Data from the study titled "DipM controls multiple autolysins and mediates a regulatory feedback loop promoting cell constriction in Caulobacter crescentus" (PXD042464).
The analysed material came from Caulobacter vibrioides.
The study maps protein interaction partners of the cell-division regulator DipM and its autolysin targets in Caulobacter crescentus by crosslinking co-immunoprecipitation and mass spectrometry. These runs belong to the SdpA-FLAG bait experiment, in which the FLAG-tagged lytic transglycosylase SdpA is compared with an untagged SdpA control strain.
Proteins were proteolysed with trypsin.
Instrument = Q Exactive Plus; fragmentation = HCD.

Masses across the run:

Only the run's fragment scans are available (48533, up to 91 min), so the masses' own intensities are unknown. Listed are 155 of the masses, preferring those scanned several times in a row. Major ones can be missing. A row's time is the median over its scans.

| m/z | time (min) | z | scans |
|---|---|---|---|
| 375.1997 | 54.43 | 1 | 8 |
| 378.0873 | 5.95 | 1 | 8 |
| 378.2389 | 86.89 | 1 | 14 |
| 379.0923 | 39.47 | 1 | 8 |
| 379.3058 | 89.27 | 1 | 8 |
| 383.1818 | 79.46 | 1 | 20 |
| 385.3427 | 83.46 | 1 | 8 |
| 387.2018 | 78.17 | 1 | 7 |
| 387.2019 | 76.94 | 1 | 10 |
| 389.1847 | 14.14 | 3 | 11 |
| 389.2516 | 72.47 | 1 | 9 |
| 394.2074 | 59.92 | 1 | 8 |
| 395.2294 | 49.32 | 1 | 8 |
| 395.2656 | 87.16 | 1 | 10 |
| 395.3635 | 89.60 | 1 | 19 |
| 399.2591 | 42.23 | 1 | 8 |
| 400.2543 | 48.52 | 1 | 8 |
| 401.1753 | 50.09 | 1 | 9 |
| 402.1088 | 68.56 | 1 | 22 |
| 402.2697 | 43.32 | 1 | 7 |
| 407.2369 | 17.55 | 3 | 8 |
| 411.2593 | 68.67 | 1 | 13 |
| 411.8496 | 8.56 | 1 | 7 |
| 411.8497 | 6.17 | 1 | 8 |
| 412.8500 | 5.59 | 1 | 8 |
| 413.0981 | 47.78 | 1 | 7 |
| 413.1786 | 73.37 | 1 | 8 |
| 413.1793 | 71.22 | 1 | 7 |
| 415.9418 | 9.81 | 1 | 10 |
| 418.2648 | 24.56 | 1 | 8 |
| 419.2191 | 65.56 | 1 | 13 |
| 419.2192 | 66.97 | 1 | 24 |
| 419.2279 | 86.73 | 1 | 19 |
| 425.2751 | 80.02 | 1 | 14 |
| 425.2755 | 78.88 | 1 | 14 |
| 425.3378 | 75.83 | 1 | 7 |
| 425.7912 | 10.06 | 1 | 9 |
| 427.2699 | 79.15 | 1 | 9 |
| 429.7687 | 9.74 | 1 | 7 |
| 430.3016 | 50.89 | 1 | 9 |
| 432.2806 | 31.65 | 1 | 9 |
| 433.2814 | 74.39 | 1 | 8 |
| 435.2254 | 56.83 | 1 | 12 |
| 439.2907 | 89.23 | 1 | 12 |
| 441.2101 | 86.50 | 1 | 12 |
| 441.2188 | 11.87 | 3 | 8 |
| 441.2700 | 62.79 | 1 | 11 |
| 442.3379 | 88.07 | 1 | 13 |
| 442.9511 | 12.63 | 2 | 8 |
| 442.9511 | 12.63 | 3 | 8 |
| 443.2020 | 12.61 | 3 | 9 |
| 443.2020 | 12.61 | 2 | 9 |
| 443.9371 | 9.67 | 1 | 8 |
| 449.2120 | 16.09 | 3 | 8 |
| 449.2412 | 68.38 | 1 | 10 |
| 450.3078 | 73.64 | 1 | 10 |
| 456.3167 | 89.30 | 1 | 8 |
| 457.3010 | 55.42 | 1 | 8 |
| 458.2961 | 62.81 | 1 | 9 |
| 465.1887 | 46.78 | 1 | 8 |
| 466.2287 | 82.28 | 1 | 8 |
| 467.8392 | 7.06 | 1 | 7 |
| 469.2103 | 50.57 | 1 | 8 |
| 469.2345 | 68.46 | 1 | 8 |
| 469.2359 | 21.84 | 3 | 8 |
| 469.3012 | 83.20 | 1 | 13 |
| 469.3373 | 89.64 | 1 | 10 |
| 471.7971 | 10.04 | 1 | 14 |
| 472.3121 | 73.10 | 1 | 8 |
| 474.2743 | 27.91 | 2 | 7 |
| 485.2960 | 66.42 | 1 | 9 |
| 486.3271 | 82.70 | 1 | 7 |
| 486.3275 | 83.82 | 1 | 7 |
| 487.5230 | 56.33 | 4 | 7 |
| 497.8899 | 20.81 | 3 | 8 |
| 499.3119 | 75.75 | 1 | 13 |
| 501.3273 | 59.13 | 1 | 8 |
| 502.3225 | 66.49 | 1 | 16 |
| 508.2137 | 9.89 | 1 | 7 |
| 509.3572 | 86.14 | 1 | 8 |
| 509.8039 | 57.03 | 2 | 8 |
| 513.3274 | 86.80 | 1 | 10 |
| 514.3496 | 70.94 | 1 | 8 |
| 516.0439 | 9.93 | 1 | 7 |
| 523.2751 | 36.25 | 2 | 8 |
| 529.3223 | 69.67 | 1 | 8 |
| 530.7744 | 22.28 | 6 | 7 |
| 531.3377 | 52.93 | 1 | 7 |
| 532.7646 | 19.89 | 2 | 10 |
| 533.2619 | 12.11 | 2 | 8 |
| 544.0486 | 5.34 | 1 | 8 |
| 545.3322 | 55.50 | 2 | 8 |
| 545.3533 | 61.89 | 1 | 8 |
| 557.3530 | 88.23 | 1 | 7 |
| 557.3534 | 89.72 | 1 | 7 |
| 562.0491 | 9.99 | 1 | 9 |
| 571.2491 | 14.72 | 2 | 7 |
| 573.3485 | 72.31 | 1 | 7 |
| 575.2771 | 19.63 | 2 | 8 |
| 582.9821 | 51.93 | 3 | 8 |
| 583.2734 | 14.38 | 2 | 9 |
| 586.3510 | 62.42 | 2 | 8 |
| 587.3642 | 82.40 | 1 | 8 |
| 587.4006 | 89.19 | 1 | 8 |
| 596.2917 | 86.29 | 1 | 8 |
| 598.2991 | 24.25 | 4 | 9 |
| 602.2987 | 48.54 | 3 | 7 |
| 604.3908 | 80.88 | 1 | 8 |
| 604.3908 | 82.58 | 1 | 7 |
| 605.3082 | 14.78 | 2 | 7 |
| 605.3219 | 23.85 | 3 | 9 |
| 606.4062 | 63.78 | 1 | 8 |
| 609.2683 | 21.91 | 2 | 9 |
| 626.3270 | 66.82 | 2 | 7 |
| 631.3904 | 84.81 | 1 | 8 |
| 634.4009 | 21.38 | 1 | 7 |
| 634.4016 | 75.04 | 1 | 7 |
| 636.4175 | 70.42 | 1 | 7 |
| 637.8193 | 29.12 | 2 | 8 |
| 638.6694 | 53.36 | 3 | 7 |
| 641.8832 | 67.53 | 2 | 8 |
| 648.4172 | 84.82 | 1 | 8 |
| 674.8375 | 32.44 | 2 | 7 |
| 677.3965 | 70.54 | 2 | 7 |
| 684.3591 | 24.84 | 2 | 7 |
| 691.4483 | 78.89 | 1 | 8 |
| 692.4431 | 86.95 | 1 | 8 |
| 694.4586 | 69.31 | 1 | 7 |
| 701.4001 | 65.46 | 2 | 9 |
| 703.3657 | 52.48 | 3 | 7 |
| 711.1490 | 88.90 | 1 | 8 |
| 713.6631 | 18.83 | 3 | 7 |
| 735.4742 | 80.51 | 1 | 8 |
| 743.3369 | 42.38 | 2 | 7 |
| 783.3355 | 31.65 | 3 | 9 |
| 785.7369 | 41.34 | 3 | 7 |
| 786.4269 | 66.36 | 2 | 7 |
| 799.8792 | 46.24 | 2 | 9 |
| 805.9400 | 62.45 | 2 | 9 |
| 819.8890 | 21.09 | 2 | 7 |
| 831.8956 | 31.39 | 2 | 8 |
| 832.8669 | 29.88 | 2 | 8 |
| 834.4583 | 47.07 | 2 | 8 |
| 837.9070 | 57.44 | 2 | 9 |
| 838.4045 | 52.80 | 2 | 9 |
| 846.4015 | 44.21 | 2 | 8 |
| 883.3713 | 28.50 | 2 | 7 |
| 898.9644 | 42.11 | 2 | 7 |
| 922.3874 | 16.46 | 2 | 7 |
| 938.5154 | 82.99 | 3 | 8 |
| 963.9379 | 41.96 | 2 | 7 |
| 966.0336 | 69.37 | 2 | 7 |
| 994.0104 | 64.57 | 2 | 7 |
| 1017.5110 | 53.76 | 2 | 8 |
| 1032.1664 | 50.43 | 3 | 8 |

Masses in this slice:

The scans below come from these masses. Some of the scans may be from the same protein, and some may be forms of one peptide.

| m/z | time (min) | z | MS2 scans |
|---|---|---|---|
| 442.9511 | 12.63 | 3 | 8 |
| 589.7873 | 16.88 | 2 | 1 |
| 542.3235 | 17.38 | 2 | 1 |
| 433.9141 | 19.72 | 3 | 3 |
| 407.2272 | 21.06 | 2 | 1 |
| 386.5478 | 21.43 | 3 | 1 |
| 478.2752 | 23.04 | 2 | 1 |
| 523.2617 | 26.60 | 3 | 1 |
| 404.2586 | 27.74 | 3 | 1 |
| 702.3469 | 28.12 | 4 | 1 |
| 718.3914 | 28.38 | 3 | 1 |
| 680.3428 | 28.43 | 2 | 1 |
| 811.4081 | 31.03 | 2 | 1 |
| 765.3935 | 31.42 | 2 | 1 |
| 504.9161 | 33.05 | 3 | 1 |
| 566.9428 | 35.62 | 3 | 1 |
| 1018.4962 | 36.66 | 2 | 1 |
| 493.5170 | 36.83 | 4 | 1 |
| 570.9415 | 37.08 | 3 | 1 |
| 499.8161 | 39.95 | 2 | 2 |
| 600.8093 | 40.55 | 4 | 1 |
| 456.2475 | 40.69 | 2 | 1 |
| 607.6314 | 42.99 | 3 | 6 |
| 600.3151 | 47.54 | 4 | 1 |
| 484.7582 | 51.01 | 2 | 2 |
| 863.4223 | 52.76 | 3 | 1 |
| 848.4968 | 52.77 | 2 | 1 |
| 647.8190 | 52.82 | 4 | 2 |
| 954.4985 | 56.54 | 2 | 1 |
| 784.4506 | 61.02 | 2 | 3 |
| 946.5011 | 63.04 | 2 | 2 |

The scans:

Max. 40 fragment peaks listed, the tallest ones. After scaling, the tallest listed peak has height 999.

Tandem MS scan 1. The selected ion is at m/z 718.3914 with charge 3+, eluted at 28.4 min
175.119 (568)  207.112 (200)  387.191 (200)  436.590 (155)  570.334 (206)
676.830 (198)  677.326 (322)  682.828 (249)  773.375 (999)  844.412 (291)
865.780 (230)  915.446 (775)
Peptide: KLKQEAEAIGAVAAPTDVADR (prob. 90%)
From: Short chain dehydrogenase (CCNA_03799, A0A0H3CG21)
Peak identities: y1 (175.119), y7 (773.375), y7++ (387.191), y8 (844.412), y9 (915.446)

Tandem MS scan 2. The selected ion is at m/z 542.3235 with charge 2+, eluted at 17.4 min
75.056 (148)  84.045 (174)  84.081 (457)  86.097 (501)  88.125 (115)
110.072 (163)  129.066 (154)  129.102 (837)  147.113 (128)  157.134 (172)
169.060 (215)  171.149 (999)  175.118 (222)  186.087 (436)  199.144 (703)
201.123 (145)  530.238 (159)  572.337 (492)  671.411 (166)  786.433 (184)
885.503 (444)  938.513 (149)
Peptide: VVVDVPAEKK (prob. 99%)
From: DUF2987 domain-containing protein (CCNA_02338, A0A0H3C8T8)
Peak identities: y1 (147.113), y5 (572.337), y6 (671.411), y7 (786.433), y8 (885.503), b2 (199.144), y1-H2O (129.102), a2 (171.149), Imm-E-H2O (84.045), Imm-K-NH3 (84.081)

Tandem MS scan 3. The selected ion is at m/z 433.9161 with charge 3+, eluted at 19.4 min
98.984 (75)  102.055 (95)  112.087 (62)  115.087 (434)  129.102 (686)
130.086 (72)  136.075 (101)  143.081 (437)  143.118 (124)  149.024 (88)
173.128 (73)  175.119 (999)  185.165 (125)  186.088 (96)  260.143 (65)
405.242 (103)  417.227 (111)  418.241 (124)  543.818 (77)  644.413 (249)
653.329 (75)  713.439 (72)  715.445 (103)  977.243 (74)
Peptide: AAAGADKALITAAR (prob. 90%)
From: Phenylalanine--tRNA ligase beta subunit (pheT, Q9A9E5)
Peak identities: y1 (175.119), y4 (418.241), y6 (644.413), y7 (715.445), y11++ (543.818), b2 (143.081), a2 (115.087), Imm-R-NH3 (112.087)

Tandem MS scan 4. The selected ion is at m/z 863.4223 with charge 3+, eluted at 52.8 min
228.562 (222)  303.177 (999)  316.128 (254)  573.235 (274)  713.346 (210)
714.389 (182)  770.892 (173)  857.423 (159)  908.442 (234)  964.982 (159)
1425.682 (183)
Peptide: QGFADAALFEIGPTFHGDKPADQR (prob. 60%)
From: Phenylalanine--tRNA ligase beta subunit (pheT, Q9A9E5), if the peptide is right
Peak identities: y2 (303.177), y6 (714.389), y13 (1425.682), y13++ (713.346), b3-NH3 (316.128), b6-NH3 (573.235), prec-H2O+++ (857.423)

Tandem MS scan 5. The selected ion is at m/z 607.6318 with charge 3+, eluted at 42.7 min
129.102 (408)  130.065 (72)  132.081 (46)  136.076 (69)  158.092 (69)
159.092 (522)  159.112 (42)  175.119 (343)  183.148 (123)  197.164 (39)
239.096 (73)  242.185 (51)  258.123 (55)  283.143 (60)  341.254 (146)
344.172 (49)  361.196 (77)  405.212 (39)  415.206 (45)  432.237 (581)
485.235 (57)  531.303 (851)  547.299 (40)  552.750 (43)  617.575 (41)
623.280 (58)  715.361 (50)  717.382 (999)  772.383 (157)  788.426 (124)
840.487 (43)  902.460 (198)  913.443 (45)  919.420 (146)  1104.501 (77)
Peptide: KIVSDGNGM[Oxidation]NAWVAWR isolated at M+1 (prob. 90%)
From: Lysozyme C (LYZ, P00698, Gallus gallus), a common contaminant
Peak identities: y1 (175.119), y2 (361.196), y3 (432.237), y4 (531.303), y5 (717.382), y6 (788.426), y7 (902.460), b2 (242.185), b3 (341.254), y1-NH3 (158.092), y2-NH3 (344.172), y3-NH3 (415.206), AW internal (258.123), Imm-W (159.092)

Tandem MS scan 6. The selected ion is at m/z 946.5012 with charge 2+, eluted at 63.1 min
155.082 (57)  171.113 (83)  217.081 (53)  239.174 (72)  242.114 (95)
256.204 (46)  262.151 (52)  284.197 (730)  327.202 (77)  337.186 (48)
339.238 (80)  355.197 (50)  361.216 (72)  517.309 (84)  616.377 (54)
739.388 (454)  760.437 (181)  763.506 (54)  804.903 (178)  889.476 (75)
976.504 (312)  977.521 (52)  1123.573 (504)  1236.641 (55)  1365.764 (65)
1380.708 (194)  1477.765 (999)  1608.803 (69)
Peptide: IGIMPGSIFSEGSVGVVSR (prob. 99%)
From: Succinate--CoA ligase [ADP-forming] subunit alpha (sucD, A0A0H3C3C4)
Peak identities: y2 (262.151), y3 (361.216), y5 (517.309), y6 (616.377), y8 (760.437), y9 (889.476), y10 (976.504), y11 (1123.573), y14 (1380.708), y15 (1477.765), y15++ (739.388), y16 (1608.803), y16++ (804.903), b2 (171.113), b3 (284.197), a3 (256.204), PG internal (155.082), SE internal (217.081), PGS internal (242.114), PGSI internal (355.197)

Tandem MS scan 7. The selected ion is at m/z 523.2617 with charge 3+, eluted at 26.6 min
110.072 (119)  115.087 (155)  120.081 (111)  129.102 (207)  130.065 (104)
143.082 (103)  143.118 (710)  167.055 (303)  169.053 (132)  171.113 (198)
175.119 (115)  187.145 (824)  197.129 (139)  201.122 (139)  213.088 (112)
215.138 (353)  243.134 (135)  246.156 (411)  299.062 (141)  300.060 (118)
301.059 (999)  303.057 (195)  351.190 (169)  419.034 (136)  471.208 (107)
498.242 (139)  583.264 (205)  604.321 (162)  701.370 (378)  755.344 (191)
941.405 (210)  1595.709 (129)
Peptide: AVTIELGEGAEHDAR (prob. 90%)
From: FMN reductase (CCNA_02358, A0A0H3CAG3)
Peak identities: y1 (175.119), y2 (246.156), y4 (498.242), y7 (755.344), y9 (941.405), y9++ (471.208), b2 (171.113), y11-H2O++ (583.264), a2 (143.118), Imm-H (110.072)

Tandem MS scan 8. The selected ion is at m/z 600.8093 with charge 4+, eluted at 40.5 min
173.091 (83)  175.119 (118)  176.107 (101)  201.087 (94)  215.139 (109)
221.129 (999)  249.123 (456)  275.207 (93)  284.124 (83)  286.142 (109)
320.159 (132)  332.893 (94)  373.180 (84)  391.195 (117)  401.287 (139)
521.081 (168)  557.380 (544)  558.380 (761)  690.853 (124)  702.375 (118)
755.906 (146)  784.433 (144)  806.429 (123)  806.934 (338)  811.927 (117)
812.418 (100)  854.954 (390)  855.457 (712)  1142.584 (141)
Peptide: TFAAETAPTIQEHLNMAEGLKK (prob. 90%)
From: Outer membrane protein (CCNA_03678, A0A0H3CFM0)
Peak identities: y2 (275.207), y13++ (755.906), y14++ (806.429), y15++ (854.954), b2 (249.123), b3 (320.159), b4 (391.195), y12-NH3++ (690.853), a2 (221.129), y15++ iso1 (855.457)

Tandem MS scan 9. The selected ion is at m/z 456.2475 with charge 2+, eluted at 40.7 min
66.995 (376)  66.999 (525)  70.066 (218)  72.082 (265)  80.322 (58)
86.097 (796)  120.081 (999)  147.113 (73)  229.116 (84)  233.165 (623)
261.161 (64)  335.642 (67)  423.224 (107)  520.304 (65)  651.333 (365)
Peptide: FIVEFEK (prob. 85%)
From: GDP-perosamine synthase (per, Q9A9H3)
Peak identities: y1 (147.113), y3 (423.224), y5 (651.333), b2 (261.161), a2 (233.165), VE internal (229.116), Imm-V (72.082), Imm-L/I (86.097), Imm-F (120.081)

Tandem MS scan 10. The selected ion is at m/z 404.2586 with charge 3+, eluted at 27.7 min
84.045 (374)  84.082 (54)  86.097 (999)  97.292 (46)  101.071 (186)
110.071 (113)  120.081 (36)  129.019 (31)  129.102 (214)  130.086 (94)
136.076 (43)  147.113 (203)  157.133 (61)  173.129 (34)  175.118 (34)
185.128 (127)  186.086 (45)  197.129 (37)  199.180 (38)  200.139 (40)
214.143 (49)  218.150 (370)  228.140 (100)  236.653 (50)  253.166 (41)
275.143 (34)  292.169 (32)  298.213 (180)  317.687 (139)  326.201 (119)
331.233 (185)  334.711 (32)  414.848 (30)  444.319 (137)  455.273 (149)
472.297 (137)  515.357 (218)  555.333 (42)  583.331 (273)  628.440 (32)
Peptide: LRGQQLALIAK (prob. 99%)
From: Parvulin-like PPIase (CC_1688, Q9A7N3)
Peak identities: y1 (147.113), y2 (218.150), y3 (331.233), y4 (444.319), y5 (515.357), y6 (628.440), b4 (455.273), b4++ (228.140), b5 (583.331), b5++ (292.169), y1-H2O (129.102), y1-NH3 (130.086), y2-H2O (200.139), b2-NH3 (253.166), a5 (555.333), LA-CO internal (157.133), LA internal (185.128), GQ internal (186.086), LAL internal (298.213), Imm-Q-NH3 (84.045), Imm-K-NH3 (84.082), Imm-L/I (86.097), Imm-Q (101.071)

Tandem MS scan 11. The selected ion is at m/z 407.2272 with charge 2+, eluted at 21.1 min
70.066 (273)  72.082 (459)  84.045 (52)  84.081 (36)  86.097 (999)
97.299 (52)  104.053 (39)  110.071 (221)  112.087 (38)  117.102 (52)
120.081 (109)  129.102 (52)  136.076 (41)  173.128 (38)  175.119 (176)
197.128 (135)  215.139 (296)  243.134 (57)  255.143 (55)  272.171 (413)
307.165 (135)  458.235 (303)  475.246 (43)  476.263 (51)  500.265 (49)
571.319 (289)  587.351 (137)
Peptide: ELLGEPR (prob. 98%)
From: Membrane-bound aldehyde dehydrogenase, large subunit (CCNA_02352, A0A0H3CA84)
Peak identities: y1 (175.119), y2 (272.171), y4 (458.235), y5 (571.319), b2 (243.134), y2-NH3 (255.143), a2 (215.139), Imm-P (70.066), Imm-E-H2O (84.045), Imm-L/I (86.097), Imm-R-NH3 (112.087)

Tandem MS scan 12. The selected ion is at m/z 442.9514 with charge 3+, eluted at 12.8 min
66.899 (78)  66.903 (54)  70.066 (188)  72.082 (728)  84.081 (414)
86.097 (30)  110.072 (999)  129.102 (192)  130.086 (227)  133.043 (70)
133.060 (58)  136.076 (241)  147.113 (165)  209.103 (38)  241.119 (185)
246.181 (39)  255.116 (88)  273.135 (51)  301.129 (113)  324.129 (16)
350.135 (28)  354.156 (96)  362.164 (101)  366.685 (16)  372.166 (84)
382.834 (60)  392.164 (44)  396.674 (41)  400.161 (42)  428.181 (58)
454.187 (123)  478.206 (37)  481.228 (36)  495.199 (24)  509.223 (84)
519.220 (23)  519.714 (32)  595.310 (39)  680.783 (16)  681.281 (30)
Peptide: not identified

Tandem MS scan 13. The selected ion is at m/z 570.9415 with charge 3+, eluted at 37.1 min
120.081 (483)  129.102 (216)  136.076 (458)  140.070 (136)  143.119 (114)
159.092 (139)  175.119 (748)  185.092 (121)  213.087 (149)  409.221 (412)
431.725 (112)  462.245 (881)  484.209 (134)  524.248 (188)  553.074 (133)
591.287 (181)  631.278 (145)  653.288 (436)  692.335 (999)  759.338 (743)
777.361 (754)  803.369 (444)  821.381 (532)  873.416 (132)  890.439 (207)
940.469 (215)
Peptide: ETDRFAGLETETWR (prob. 90%)
From: FMN reductase (CCNA_02358, A0A0H3CAG3)
Peak identities: y1 (175.119), y3 (462.245), y4 (591.287), y5 (692.335), y6 (821.381), b7 (777.361), b8 (890.439), y6-H2O (803.369), b2-H2O (213.087), b4-H2O (484.209), b5-H2O (631.278), b7-H2O (759.338), b8-NH3 (873.416), Imm-F (120.081), Imm-W (159.092)

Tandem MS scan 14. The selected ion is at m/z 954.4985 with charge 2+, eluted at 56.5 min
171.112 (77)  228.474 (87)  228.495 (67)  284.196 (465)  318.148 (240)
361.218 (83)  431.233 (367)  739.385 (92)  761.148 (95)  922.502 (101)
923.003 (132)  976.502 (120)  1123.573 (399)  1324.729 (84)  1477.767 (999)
Compared with scan 6, the neutral mass is about 15.99 Da heavier. Recurring here: that scan's b2, b3, y3, y10, y11, y15 and y15++.
Peptide: IGIM[Oxidation]PGSIFSEGSVGVVSR (prob. 90%)
From: Succinate--CoA ligase [ADP-forming] subunit alpha (sucD, A0A0H3C3C4)
Peak identities: y3 (361.218), y10 (976.502), y11 (1123.573), y15 (1477.767), y15++ (739.385), b2 (171.112), b3 (284.196), b4 (431.233), prec-CH4SO++ (922.502), GIM[Oxidation] internal (318.148), prec-CH4SO++ iso1 (923.003)

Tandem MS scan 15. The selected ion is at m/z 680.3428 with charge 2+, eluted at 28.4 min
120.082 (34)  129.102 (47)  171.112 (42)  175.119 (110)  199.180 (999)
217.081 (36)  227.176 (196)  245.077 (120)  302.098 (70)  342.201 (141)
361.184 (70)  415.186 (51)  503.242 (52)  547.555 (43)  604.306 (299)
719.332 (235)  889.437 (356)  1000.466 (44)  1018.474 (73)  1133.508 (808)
Peptide: LIDEGLDSGVGER (prob. 99%)
From: Antitoxin ParD4 (parD4, Q9A458)
Peak identities: y1 (175.119), y3 (361.184), y6 (604.306), y7 (719.332), y9 (889.437), y10 (1018.474), y11 (1133.508), b2 (227.176), b3 (342.201), y10-H2O (1000.466), a2 (199.180), GL internal (171.112), DE-CO internal (217.081), DE internal (245.077), DEG internal (302.098)

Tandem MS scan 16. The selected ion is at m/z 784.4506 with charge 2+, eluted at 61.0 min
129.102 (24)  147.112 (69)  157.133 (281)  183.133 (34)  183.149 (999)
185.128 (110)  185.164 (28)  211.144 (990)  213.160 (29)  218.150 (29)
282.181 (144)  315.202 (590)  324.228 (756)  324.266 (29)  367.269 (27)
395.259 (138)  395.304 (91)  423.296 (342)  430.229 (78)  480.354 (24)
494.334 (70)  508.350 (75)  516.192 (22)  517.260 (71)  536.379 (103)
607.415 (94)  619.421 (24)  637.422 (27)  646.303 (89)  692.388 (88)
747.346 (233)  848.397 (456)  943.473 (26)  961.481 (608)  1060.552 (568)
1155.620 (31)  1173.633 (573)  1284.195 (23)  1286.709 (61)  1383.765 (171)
Peptide: AIPILVLTTESDPAK (prob. 99%)
From: Chemotaxis receiver domain protein cheYI (cheYI, A0A0H3C4N9)
Peak identities: y1 (147.112), y2 (218.150), y3 (315.202), y4 (430.229), y5 (517.260), y6 (646.303), y7 (747.346), y8 (848.397), y9 (961.481), y10 (1060.552), y11 (1173.633), y12 (1286.709), y13 (1383.765), y13++ (692.388), b2 (185.128), b3 (282.181), b5 (508.350), b6 (607.415), y1-H2O (129.102), y9-H2O (943.473), y11-H2O (1155.620), a2 (157.133), a5 (480.354), IP-CO internal (183.149), LV-CO internal (185.164), IP internal (211.144), LV internal (213.160), IPI internal (324.228), PILV internal (423.296), PILVL internal (536.379), PILVLT internal (637.422)

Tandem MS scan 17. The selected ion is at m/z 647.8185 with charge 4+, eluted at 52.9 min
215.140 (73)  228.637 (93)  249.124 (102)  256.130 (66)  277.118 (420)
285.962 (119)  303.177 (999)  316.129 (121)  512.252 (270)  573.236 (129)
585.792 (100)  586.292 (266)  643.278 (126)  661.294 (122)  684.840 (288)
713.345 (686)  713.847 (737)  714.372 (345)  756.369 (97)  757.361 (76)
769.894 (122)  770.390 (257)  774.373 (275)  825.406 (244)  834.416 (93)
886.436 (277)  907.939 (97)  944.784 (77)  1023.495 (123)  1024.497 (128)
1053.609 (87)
Peptide: QGFADAALFEIGPTFHGDKPADQR (prob. 90%)
From: Phenylalanine--tRNA ligase beta subunit (pheT, Q9A9E5)
Peak identities: y2 (303.177), y5 (586.292), y8 (886.436), y9 (1023.495), y9++ (512.252), y10++ (585.792), y12++ (684.840), y13++ (713.345), y14++ (769.894), y15++ (834.416), y16++ (907.939), b7 (661.294), b8 (774.373), y15-H2O++ (825.406), b3-NH3 (316.129), b6-NH3 (573.236), b7-H2O (643.278), b8-H2O (756.369), b8-NH3 (757.361), TF internal (249.124), GPT internal (256.130), FE internal (277.118), y13++ iso1 (713.847), y9 iso1 (1024.497)

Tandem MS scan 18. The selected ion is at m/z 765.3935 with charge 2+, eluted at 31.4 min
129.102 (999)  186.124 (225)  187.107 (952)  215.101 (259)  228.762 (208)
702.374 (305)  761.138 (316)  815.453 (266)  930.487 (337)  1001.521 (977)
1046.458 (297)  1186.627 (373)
Peptide: DVEGKADLVEEVAR (prob. 90%)
From: Phenylalanine--tRNA ligase beta subunit (pheT, Q9A9E5)
Peak identities: y6 (702.374), y7 (815.453), y8 (930.487), y9 (1001.521), y11 (1186.627), b2 (215.101), a2 (187.107), GK internal (186.124)

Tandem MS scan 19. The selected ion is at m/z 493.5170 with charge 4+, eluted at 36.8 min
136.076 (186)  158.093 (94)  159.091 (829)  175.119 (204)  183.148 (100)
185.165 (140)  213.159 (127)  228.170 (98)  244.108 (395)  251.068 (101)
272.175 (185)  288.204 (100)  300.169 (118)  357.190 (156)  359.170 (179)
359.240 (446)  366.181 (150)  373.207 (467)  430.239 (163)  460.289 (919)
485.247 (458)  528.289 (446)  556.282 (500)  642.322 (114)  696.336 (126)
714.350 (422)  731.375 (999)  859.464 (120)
Peptide: AREAGATGWIVKPFNPEK (prob. 90%)
From: Chemotaxis receiver domain protein cheYI (cheYI, A0A0H3C4N9)
Peak identities: y3 (373.207), y6 (731.375), y7 (859.464), y7++ (430.239), b3 (357.190), b5 (485.247), b6 (556.282), b8 (714.350), b8-H2O (696.336), a6 (528.289), IV-CO internal (185.165), IV internal (213.159), VK internal (228.170), GW internal (244.108), WI-CO internal (272.175), WI internal (300.169), PFN internal (359.170), Imm-W (159.091)

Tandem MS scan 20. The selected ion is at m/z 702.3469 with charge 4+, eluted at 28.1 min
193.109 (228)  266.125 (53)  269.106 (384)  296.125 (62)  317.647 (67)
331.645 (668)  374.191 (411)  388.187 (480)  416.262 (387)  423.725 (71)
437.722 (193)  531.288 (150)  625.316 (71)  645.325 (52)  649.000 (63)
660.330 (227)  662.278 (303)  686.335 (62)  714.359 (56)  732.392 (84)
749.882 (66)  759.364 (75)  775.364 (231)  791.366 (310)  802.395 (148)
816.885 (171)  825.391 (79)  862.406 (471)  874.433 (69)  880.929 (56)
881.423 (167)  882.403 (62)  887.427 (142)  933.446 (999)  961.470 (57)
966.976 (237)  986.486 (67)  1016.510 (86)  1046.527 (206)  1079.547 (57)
Peptide: HMGHAGAIVSGGKGGAEDKIAAMEDAGIR (prob. 99%)
From: Succinate--CoA ligase [ADP-forming] subunit alpha (sucD, A0A0H3C3C4)
Peak identities: y4 (416.262), y5 (531.288), y6 (660.330), y7 (791.366), y8 (862.406), y9 (933.446), y10 (1046.527), y12++ (645.325), y16++ (802.395), y20++ (966.976), y21++ (1016.510), b2 (269.106), b6++ (296.125), b7 (662.278), b7++ (331.645), b8 (775.364), b8++ (388.187), b9 (874.433), b9++ (437.722), b10 (961.470), b17++ (759.364), b18++ (816.885), b19++ (880.929), b20+++ (625.316), b21+++ (649.000), b16-NH3++ (686.335), GHA internal (266.125)

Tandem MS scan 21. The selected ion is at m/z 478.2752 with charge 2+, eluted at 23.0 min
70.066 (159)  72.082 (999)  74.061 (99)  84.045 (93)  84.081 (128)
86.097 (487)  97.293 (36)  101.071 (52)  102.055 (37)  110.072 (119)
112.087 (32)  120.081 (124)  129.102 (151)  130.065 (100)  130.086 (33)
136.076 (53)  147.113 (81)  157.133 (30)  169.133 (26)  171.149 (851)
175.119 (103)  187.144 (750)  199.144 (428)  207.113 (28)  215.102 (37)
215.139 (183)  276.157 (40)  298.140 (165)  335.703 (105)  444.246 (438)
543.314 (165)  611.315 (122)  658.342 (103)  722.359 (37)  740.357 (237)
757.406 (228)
Relative to scan 2, the neutral mass is about 128.10 Da lighter. The peaks in common include scan 2's b2 and y1. Shifted by that mass: that scan's y5 to 444.246 (y4 here), y6 to 543.314 (y5 here), y7 to 658.342 (y6 here), y8 to 757.406 (y7 here).
Peptide: VVVDVPAEK (prob. 99%)
From: DUF2987 domain-containing protein (CCNA_02338, A0A0H3C8T8)
Peak identities: y1 (147.113), y2 (276.157), y4 (444.246), y5 (543.314), y6 (658.342), y7 (757.406), b2 (199.144), y1-H2O (129.102), y1-NH3 (130.086), a2 (171.149), VD internal (215.102), PAE internal (298.140), Imm-P (70.066), Imm-V (72.082), Imm-E-H2O (84.045), Imm-K-NH3 (84.081), Imm-E (102.055)

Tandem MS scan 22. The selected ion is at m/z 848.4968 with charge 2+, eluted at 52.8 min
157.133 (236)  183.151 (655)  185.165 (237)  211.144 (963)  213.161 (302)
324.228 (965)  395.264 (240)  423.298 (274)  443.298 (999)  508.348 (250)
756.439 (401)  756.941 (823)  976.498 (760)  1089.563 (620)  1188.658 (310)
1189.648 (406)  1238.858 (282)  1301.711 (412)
Relative to scan 16, the neutral mass is about 128.09 Da heavier. The peaks in common include that scan's b5. Moved by the same mass: scan 16's y3 to 443.298 (y4 here), y8 to 976.498 (y9 here), y9 to 1089.563 (y10 here), y10 to 1188.658 (y11 here), y11 to 1301.711 (y12 here).
Peptide: AIPILVLTTESDPAKK (prob. 90%)
From: Chemotaxis receiver domain protein cheYI (cheYI, A0A0H3C4N9)
Peak identities: y4 (443.298), y9 (976.498), y10 (1089.563), y11 (1188.658), y12 (1301.711), y14++ (756.439), b4 (395.264), b5 (508.348), a2 (157.133), IP-CO internal (183.151), LV-CO internal (185.165), IP internal (211.144), LV internal (213.161), IPI internal (324.228), PILV internal (423.298)

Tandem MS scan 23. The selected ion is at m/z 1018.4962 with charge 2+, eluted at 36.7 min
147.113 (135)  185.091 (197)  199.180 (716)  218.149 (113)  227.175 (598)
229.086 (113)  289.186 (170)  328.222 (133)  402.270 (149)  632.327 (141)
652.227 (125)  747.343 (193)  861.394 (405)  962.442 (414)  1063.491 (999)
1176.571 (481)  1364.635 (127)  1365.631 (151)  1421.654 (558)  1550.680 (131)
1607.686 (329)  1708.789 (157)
Peptide: IITTGEGGMITTNDDDLAAK (prob. 99%)
From: GDP-perosamine synthase (per, Q9A9H3)
Peak identities: y1 (147.113), y2 (218.149), y3 (289.186), y4 (402.270), y6 (632.327), y7 (747.343), y8 (861.394), y9 (962.442), y10 (1063.491), y11 (1176.571), y13 (1364.635), y14 (1421.654), y15 (1550.680), b2 (227.175), b3 (328.222), a2 (199.180), y13 iso1 (1365.631)

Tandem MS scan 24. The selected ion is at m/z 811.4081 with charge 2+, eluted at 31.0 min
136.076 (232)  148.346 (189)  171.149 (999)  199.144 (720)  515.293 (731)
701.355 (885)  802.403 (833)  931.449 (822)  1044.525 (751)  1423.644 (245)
Peptide: VVESYLETGEPVGSR (prob. 90%)
From: Heat-inducible transcription repressor HrcA (hrcA, B8GXP3)
Peak identities: y5 (515.293), y7 (701.355), y8 (802.403), y9 (931.449), y10 (1044.525), b2 (199.144), a2 (171.149), Imm-Y (136.076)

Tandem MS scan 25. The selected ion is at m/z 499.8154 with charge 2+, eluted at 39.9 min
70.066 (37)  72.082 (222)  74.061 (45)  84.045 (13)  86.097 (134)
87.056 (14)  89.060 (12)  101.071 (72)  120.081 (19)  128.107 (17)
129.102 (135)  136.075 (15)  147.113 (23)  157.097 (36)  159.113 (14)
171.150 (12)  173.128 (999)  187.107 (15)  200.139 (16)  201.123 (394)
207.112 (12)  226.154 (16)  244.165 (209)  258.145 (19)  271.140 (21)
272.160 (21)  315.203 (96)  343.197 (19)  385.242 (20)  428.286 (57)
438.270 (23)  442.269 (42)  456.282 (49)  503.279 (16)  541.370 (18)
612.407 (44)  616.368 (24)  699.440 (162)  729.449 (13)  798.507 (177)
Peptide: TVVSAILAPK (prob. 99%)
From: Phenylalanine--tRNA ligase beta subunit (pheT, Q9A9E5)
Peak identities: y1 (147.113), y2 (244.165), y3 (315.203), y4 (428.286), y5 (541.370), y6 (612.407), y7 (699.440), y8 (798.507), b2 (201.123), y1-H2O (129.102), y2-H2O (226.154), a1 (74.061), a2 (173.128), VS-CO internal (159.113), VS internal (187.107), VSA internal (258.145), SAI internal (272.160), SAIL internal (385.242), Imm-P (70.066), Imm-V (72.082), Imm-L/I (86.097)

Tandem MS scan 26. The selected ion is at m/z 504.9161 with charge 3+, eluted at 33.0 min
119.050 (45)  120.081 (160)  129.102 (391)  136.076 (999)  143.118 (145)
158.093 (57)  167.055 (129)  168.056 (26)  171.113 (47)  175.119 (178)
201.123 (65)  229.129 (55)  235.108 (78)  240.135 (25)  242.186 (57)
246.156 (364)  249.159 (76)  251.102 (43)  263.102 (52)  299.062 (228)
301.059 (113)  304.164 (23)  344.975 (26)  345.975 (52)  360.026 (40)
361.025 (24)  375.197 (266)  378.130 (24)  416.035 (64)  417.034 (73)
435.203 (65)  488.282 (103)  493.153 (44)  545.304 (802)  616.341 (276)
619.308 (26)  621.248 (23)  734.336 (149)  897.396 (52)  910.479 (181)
Peptide: LKDFDDYAGLEAR (prob. 98%)
From: Ribosome maturation factor RimP (rimP, B8GX01)
Peak identities: y1 (175.119), y2 (246.156), y3 (375.197), y4 (488.282), y5 (545.304), y6 (616.341), b2 (242.186), b5 (619.308), b6 (734.336), b7 (897.396), y1-NH3 (158.093), y2-NH3 (229.129), GL-CO internal (143.118), GL internal (171.113), YA internal (235.108), DF internal (263.102), DFD internal (378.130), DFDD internal (493.153), Imm-F (120.081), Imm-Y (136.076)

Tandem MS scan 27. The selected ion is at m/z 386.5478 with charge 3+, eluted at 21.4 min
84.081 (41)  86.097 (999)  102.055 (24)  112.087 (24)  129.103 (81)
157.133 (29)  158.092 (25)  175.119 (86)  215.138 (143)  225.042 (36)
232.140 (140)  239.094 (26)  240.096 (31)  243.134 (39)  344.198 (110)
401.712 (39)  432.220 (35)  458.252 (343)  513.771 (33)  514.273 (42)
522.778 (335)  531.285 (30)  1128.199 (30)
Peptide: IELDRVAEGR (prob. 99%)
From: Ribosome maturation factor RimP (rimP, B8GX01)
Peak identities: y1 (175.119), y2 (232.140), y4 (432.220), y5 (531.285), y6++ (344.198), y7++ (401.712), y8++ (458.252), y9++ (522.778), b2 (243.134), y1-NH3 (158.092), y9-H2O++ (513.771), a2 (215.138), Imm-L/I (86.097), Imm-E (102.055), Imm-R-NH3 (112.087), y9-H2O++ iso1 (514.273)

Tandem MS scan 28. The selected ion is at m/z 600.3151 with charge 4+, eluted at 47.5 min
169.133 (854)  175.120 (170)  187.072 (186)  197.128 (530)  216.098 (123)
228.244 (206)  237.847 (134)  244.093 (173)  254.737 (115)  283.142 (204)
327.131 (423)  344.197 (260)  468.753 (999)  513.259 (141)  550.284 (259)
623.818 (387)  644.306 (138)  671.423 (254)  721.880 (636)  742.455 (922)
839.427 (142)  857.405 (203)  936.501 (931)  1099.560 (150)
Peptide: QAALEMVGGVPVFYPEAHKGAAR (prob. 90%)
From: DUF2987 domain-containing protein (CCNA_02338, A0A0H3C8T8)
Peak identities: y1 (175.120), y9 (936.501), y9++ (468.753), y10 (1099.560), y10++ (550.284), y11++ (623.818), y13++ (721.880), b6 (644.306), VP-CO internal (169.133), VP internal (197.128), PVF internal (344.197)

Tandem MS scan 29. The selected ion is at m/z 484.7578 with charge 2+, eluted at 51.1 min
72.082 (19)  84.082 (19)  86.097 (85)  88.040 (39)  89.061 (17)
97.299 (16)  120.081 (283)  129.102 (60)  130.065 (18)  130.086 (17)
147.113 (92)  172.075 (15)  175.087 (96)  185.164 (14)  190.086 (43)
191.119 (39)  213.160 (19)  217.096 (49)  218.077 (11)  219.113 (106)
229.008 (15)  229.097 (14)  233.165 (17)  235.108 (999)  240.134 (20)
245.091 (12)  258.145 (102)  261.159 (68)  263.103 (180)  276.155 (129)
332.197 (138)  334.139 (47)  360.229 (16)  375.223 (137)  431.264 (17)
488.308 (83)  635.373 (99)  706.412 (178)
Peptide: DFAFLVEK (prob. 99%)
From: Phenylalanine--tRNA ligase beta subunit (pheT, Q9A9E5)
Peak identities: y1 (147.113), y2 (276.155), y3 (375.223), y4 (488.308), y5 (635.373), y6 (706.412), b2 (263.103), b3 (334.139), y1-H2O (129.102), y1-NH3 (130.086), y2-H2O (258.145), b2-H2O (245.091), a1 (88.040), a2 (235.108), LV-CO internal (185.164), FA-CO internal (191.119), LV internal (213.160), FA internal (219.113), FL-CO internal (233.165), FL internal (261.159), AFL internal (332.197), FLV internal (360.229), AFLV internal (431.264), Imm-V (72.082), Imm-K-NH3 (84.082), Imm-L/I (86.097), Imm-F (120.081)

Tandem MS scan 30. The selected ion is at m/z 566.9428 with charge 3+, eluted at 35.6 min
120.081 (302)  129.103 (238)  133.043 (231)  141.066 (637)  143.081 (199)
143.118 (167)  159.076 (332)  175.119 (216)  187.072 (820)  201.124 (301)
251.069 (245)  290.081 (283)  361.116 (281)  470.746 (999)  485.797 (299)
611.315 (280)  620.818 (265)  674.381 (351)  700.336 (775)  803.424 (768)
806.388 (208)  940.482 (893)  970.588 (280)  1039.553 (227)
Peptide: ADLC[Carbamidomethyl]EAVHEEVGLTR (prob. 99%)
From: Integration host factor subunit alpha (ihfA, B8H546)
Peak identities: y1 (175.119), y6 (674.381), y7 (803.424), y8 (940.482), y8++ (470.746), y9 (1039.553), y12++ (700.336), b2 (187.072), y11-H2O++ (611.315), a2 (159.076), C[Carbamidomethyl]E internal (290.081), C[Carbamidomethyl]EA internal (361.116), Imm-C(cam) (133.043)

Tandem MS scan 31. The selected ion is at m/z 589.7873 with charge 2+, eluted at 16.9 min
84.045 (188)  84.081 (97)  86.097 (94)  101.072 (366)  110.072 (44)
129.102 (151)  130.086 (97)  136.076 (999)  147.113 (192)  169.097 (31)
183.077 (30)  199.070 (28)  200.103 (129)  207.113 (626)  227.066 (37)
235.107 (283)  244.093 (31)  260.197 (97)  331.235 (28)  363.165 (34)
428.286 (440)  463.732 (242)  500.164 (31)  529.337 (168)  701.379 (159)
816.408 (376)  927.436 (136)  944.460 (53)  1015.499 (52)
Peptide: YAQDGDTPALK (prob. 99%)
From: Outer membrane protein (CCNA_03678, A0A0H3CFM0)
Peak identities: y1 (147.113), y2 (260.197), y3 (331.235), y4 (428.286), y5 (529.337), y7 (701.379), y8 (816.408), y9 (944.460), y10 (1015.499), b2 (235.107), b3 (363.165), y1-H2O (129.102), y1-NH3 (130.086), y9-NH3 (927.436), y9-H2O++ (463.732), a2 (207.113), PA internal (169.097), AQ internal (200.103), QD internal (244.093), Imm-Q-NH3 (84.045), Imm-K-NH3 (84.081), Imm-L/I (86.097), Imm-Q (101.072), Imm-Y (136.076)

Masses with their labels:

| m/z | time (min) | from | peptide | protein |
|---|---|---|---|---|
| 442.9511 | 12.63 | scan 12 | unassigned | - |
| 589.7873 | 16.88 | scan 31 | YAQDGDTPALK | Outer membrane protein (A0A0H3CFM0) |
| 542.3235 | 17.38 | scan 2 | VVVDVPAEKK | DUF2987 domain-containing protein (A0A0H3C8T8) |
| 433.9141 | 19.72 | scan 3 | AAAGADKALITAAR | pheT |
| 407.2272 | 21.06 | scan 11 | ELLGEPR | Membrane-bound aldehyde dehydrogenase, large subunit (A0A0H3CA84) |
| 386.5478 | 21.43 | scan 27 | IELDRVAEGR | rimP |
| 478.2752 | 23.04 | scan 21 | VVVDVPAEK | DUF2987 domain-containing protein (A0A0H3C8T8) |
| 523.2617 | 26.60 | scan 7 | AVTIELGEGAEHDAR | FMN reductase (A0A0H3CAG3) |
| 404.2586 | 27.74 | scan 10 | LRGQQLALIAK | Parvulin-like PPIase (Q9A7N3) |
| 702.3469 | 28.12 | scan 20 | HMGHAGAIVSGGKGGAEDKIAAMEDAGIR | sucD |
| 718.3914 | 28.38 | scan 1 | KLKQEAEAIGAVAAPTDVADR | Short chain dehydrogenase (A0A0H3CG21) |
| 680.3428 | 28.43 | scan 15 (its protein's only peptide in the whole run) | LIDEGLDSGVGER | parD4 (rests on one peptide) |
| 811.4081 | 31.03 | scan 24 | VVESYLETGEPVGSR | hrcA |
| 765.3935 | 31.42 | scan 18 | DVEGKADLVEEVAR | pheT |
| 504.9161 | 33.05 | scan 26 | LKDFDDYAGLEAR | rimP |
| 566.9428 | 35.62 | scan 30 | ADLC[Carbamidomethyl]EAVHEEVGLTR | ihfA |
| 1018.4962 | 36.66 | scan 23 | IITTGEGGMITTNDDDLAAK | per |
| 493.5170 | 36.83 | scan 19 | AREAGATGWIVKPFNPEK | cheYI |
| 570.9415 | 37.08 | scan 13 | ETDRFAGLETETWR | FMN reductase (A0A0H3CAG3) |
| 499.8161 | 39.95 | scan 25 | TVVSAILAPK | pheT |
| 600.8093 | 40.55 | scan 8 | TFAAETAPTIQEHLNMAEGLKK | Outer membrane protein (A0A0H3CFM0) |
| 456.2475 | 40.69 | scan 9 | FIVEFEK | per |
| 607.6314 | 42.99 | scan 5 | KIVSDGNGM[Oxidation]NAWVAWR isolated at M+1 | LYZ of Gallus gallus, a contaminant |
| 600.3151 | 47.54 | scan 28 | QAALEMVGGVPVFYPEAHKGAAR | DUF2987 domain-containing protein (A0A0H3C8T8) |
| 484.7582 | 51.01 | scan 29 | DFAFLVEK | pheT |
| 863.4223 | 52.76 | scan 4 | QGFADAALFEIGPTFHGDKPADQR (uncertain) | pheT, if the peptide is right |
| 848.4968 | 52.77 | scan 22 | AIPILVLTTESDPAKK | cheYI |
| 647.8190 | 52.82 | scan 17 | QGFADAALFEIGPTFHGDKPADQR | pheT |
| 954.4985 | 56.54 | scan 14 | IGIM[Oxidation]PGSIFSEGSVGVVSR | sucD |
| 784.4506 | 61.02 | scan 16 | AIPILVLTTESDPAK | cheYI |
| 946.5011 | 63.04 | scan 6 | IGIMPGSIFSEGSVGVVSR | sucD |

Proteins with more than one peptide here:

- Scans 2, 21 and 28: 3 peptides of DUF2987 domain-containing protein (CCNA_02338, A0A0H3C8T8). These scans cover residues 109-118 and 186-208 of its 225 residues.
- Scans 3, 17, 18, 25 and 29: 5 peptides of Phenylalanine--tRNA ligase beta subunit (pheT, Q9A9E5). These scans cover residues 455-468, 565-598, 714-721 and 731-744 of its 799 residues. Scan 4 may belong here too.
- Scans 6, 14 and 20: 2 peptides of Succinate--CoA ligase [ADP-forming] subunit alpha (sucD, A0A0H3C3C4). These scans cover residues 135-153 and 248-276 of its 294 residues.
- Scans 7 and 13: 2 peptides of FMN reductase (CCNA_02358, A0A0H3CAG3). These scans cover residues 4-18 and 101-114 of its 174 residues.
- Scans 8 and 31: 2 peptides of Outer membrane protein (CCNA_03678, A0A0H3CFM0). These scans cover residues 163-195 of its 208 residues.
- Scans 9 and 23: 2 peptides of GDP-perosamine synthase (per, Q9A9H3). These scans cover residues 37-43 and 187-206 of its 371 residues.
- Scans 16, 19 and 22: 3 peptides of Chemotaxis receiver domain protein cheYI (cheYI, A0A0H3C4N9). These scans cover residues 76-91 and 94-111 of its 121 residues.
- Scans 26 and 27: 2 peptides of Ribosome maturation factor RimP (rimP, B8GX01). These scans cover residues 99-121 of its 191 residues.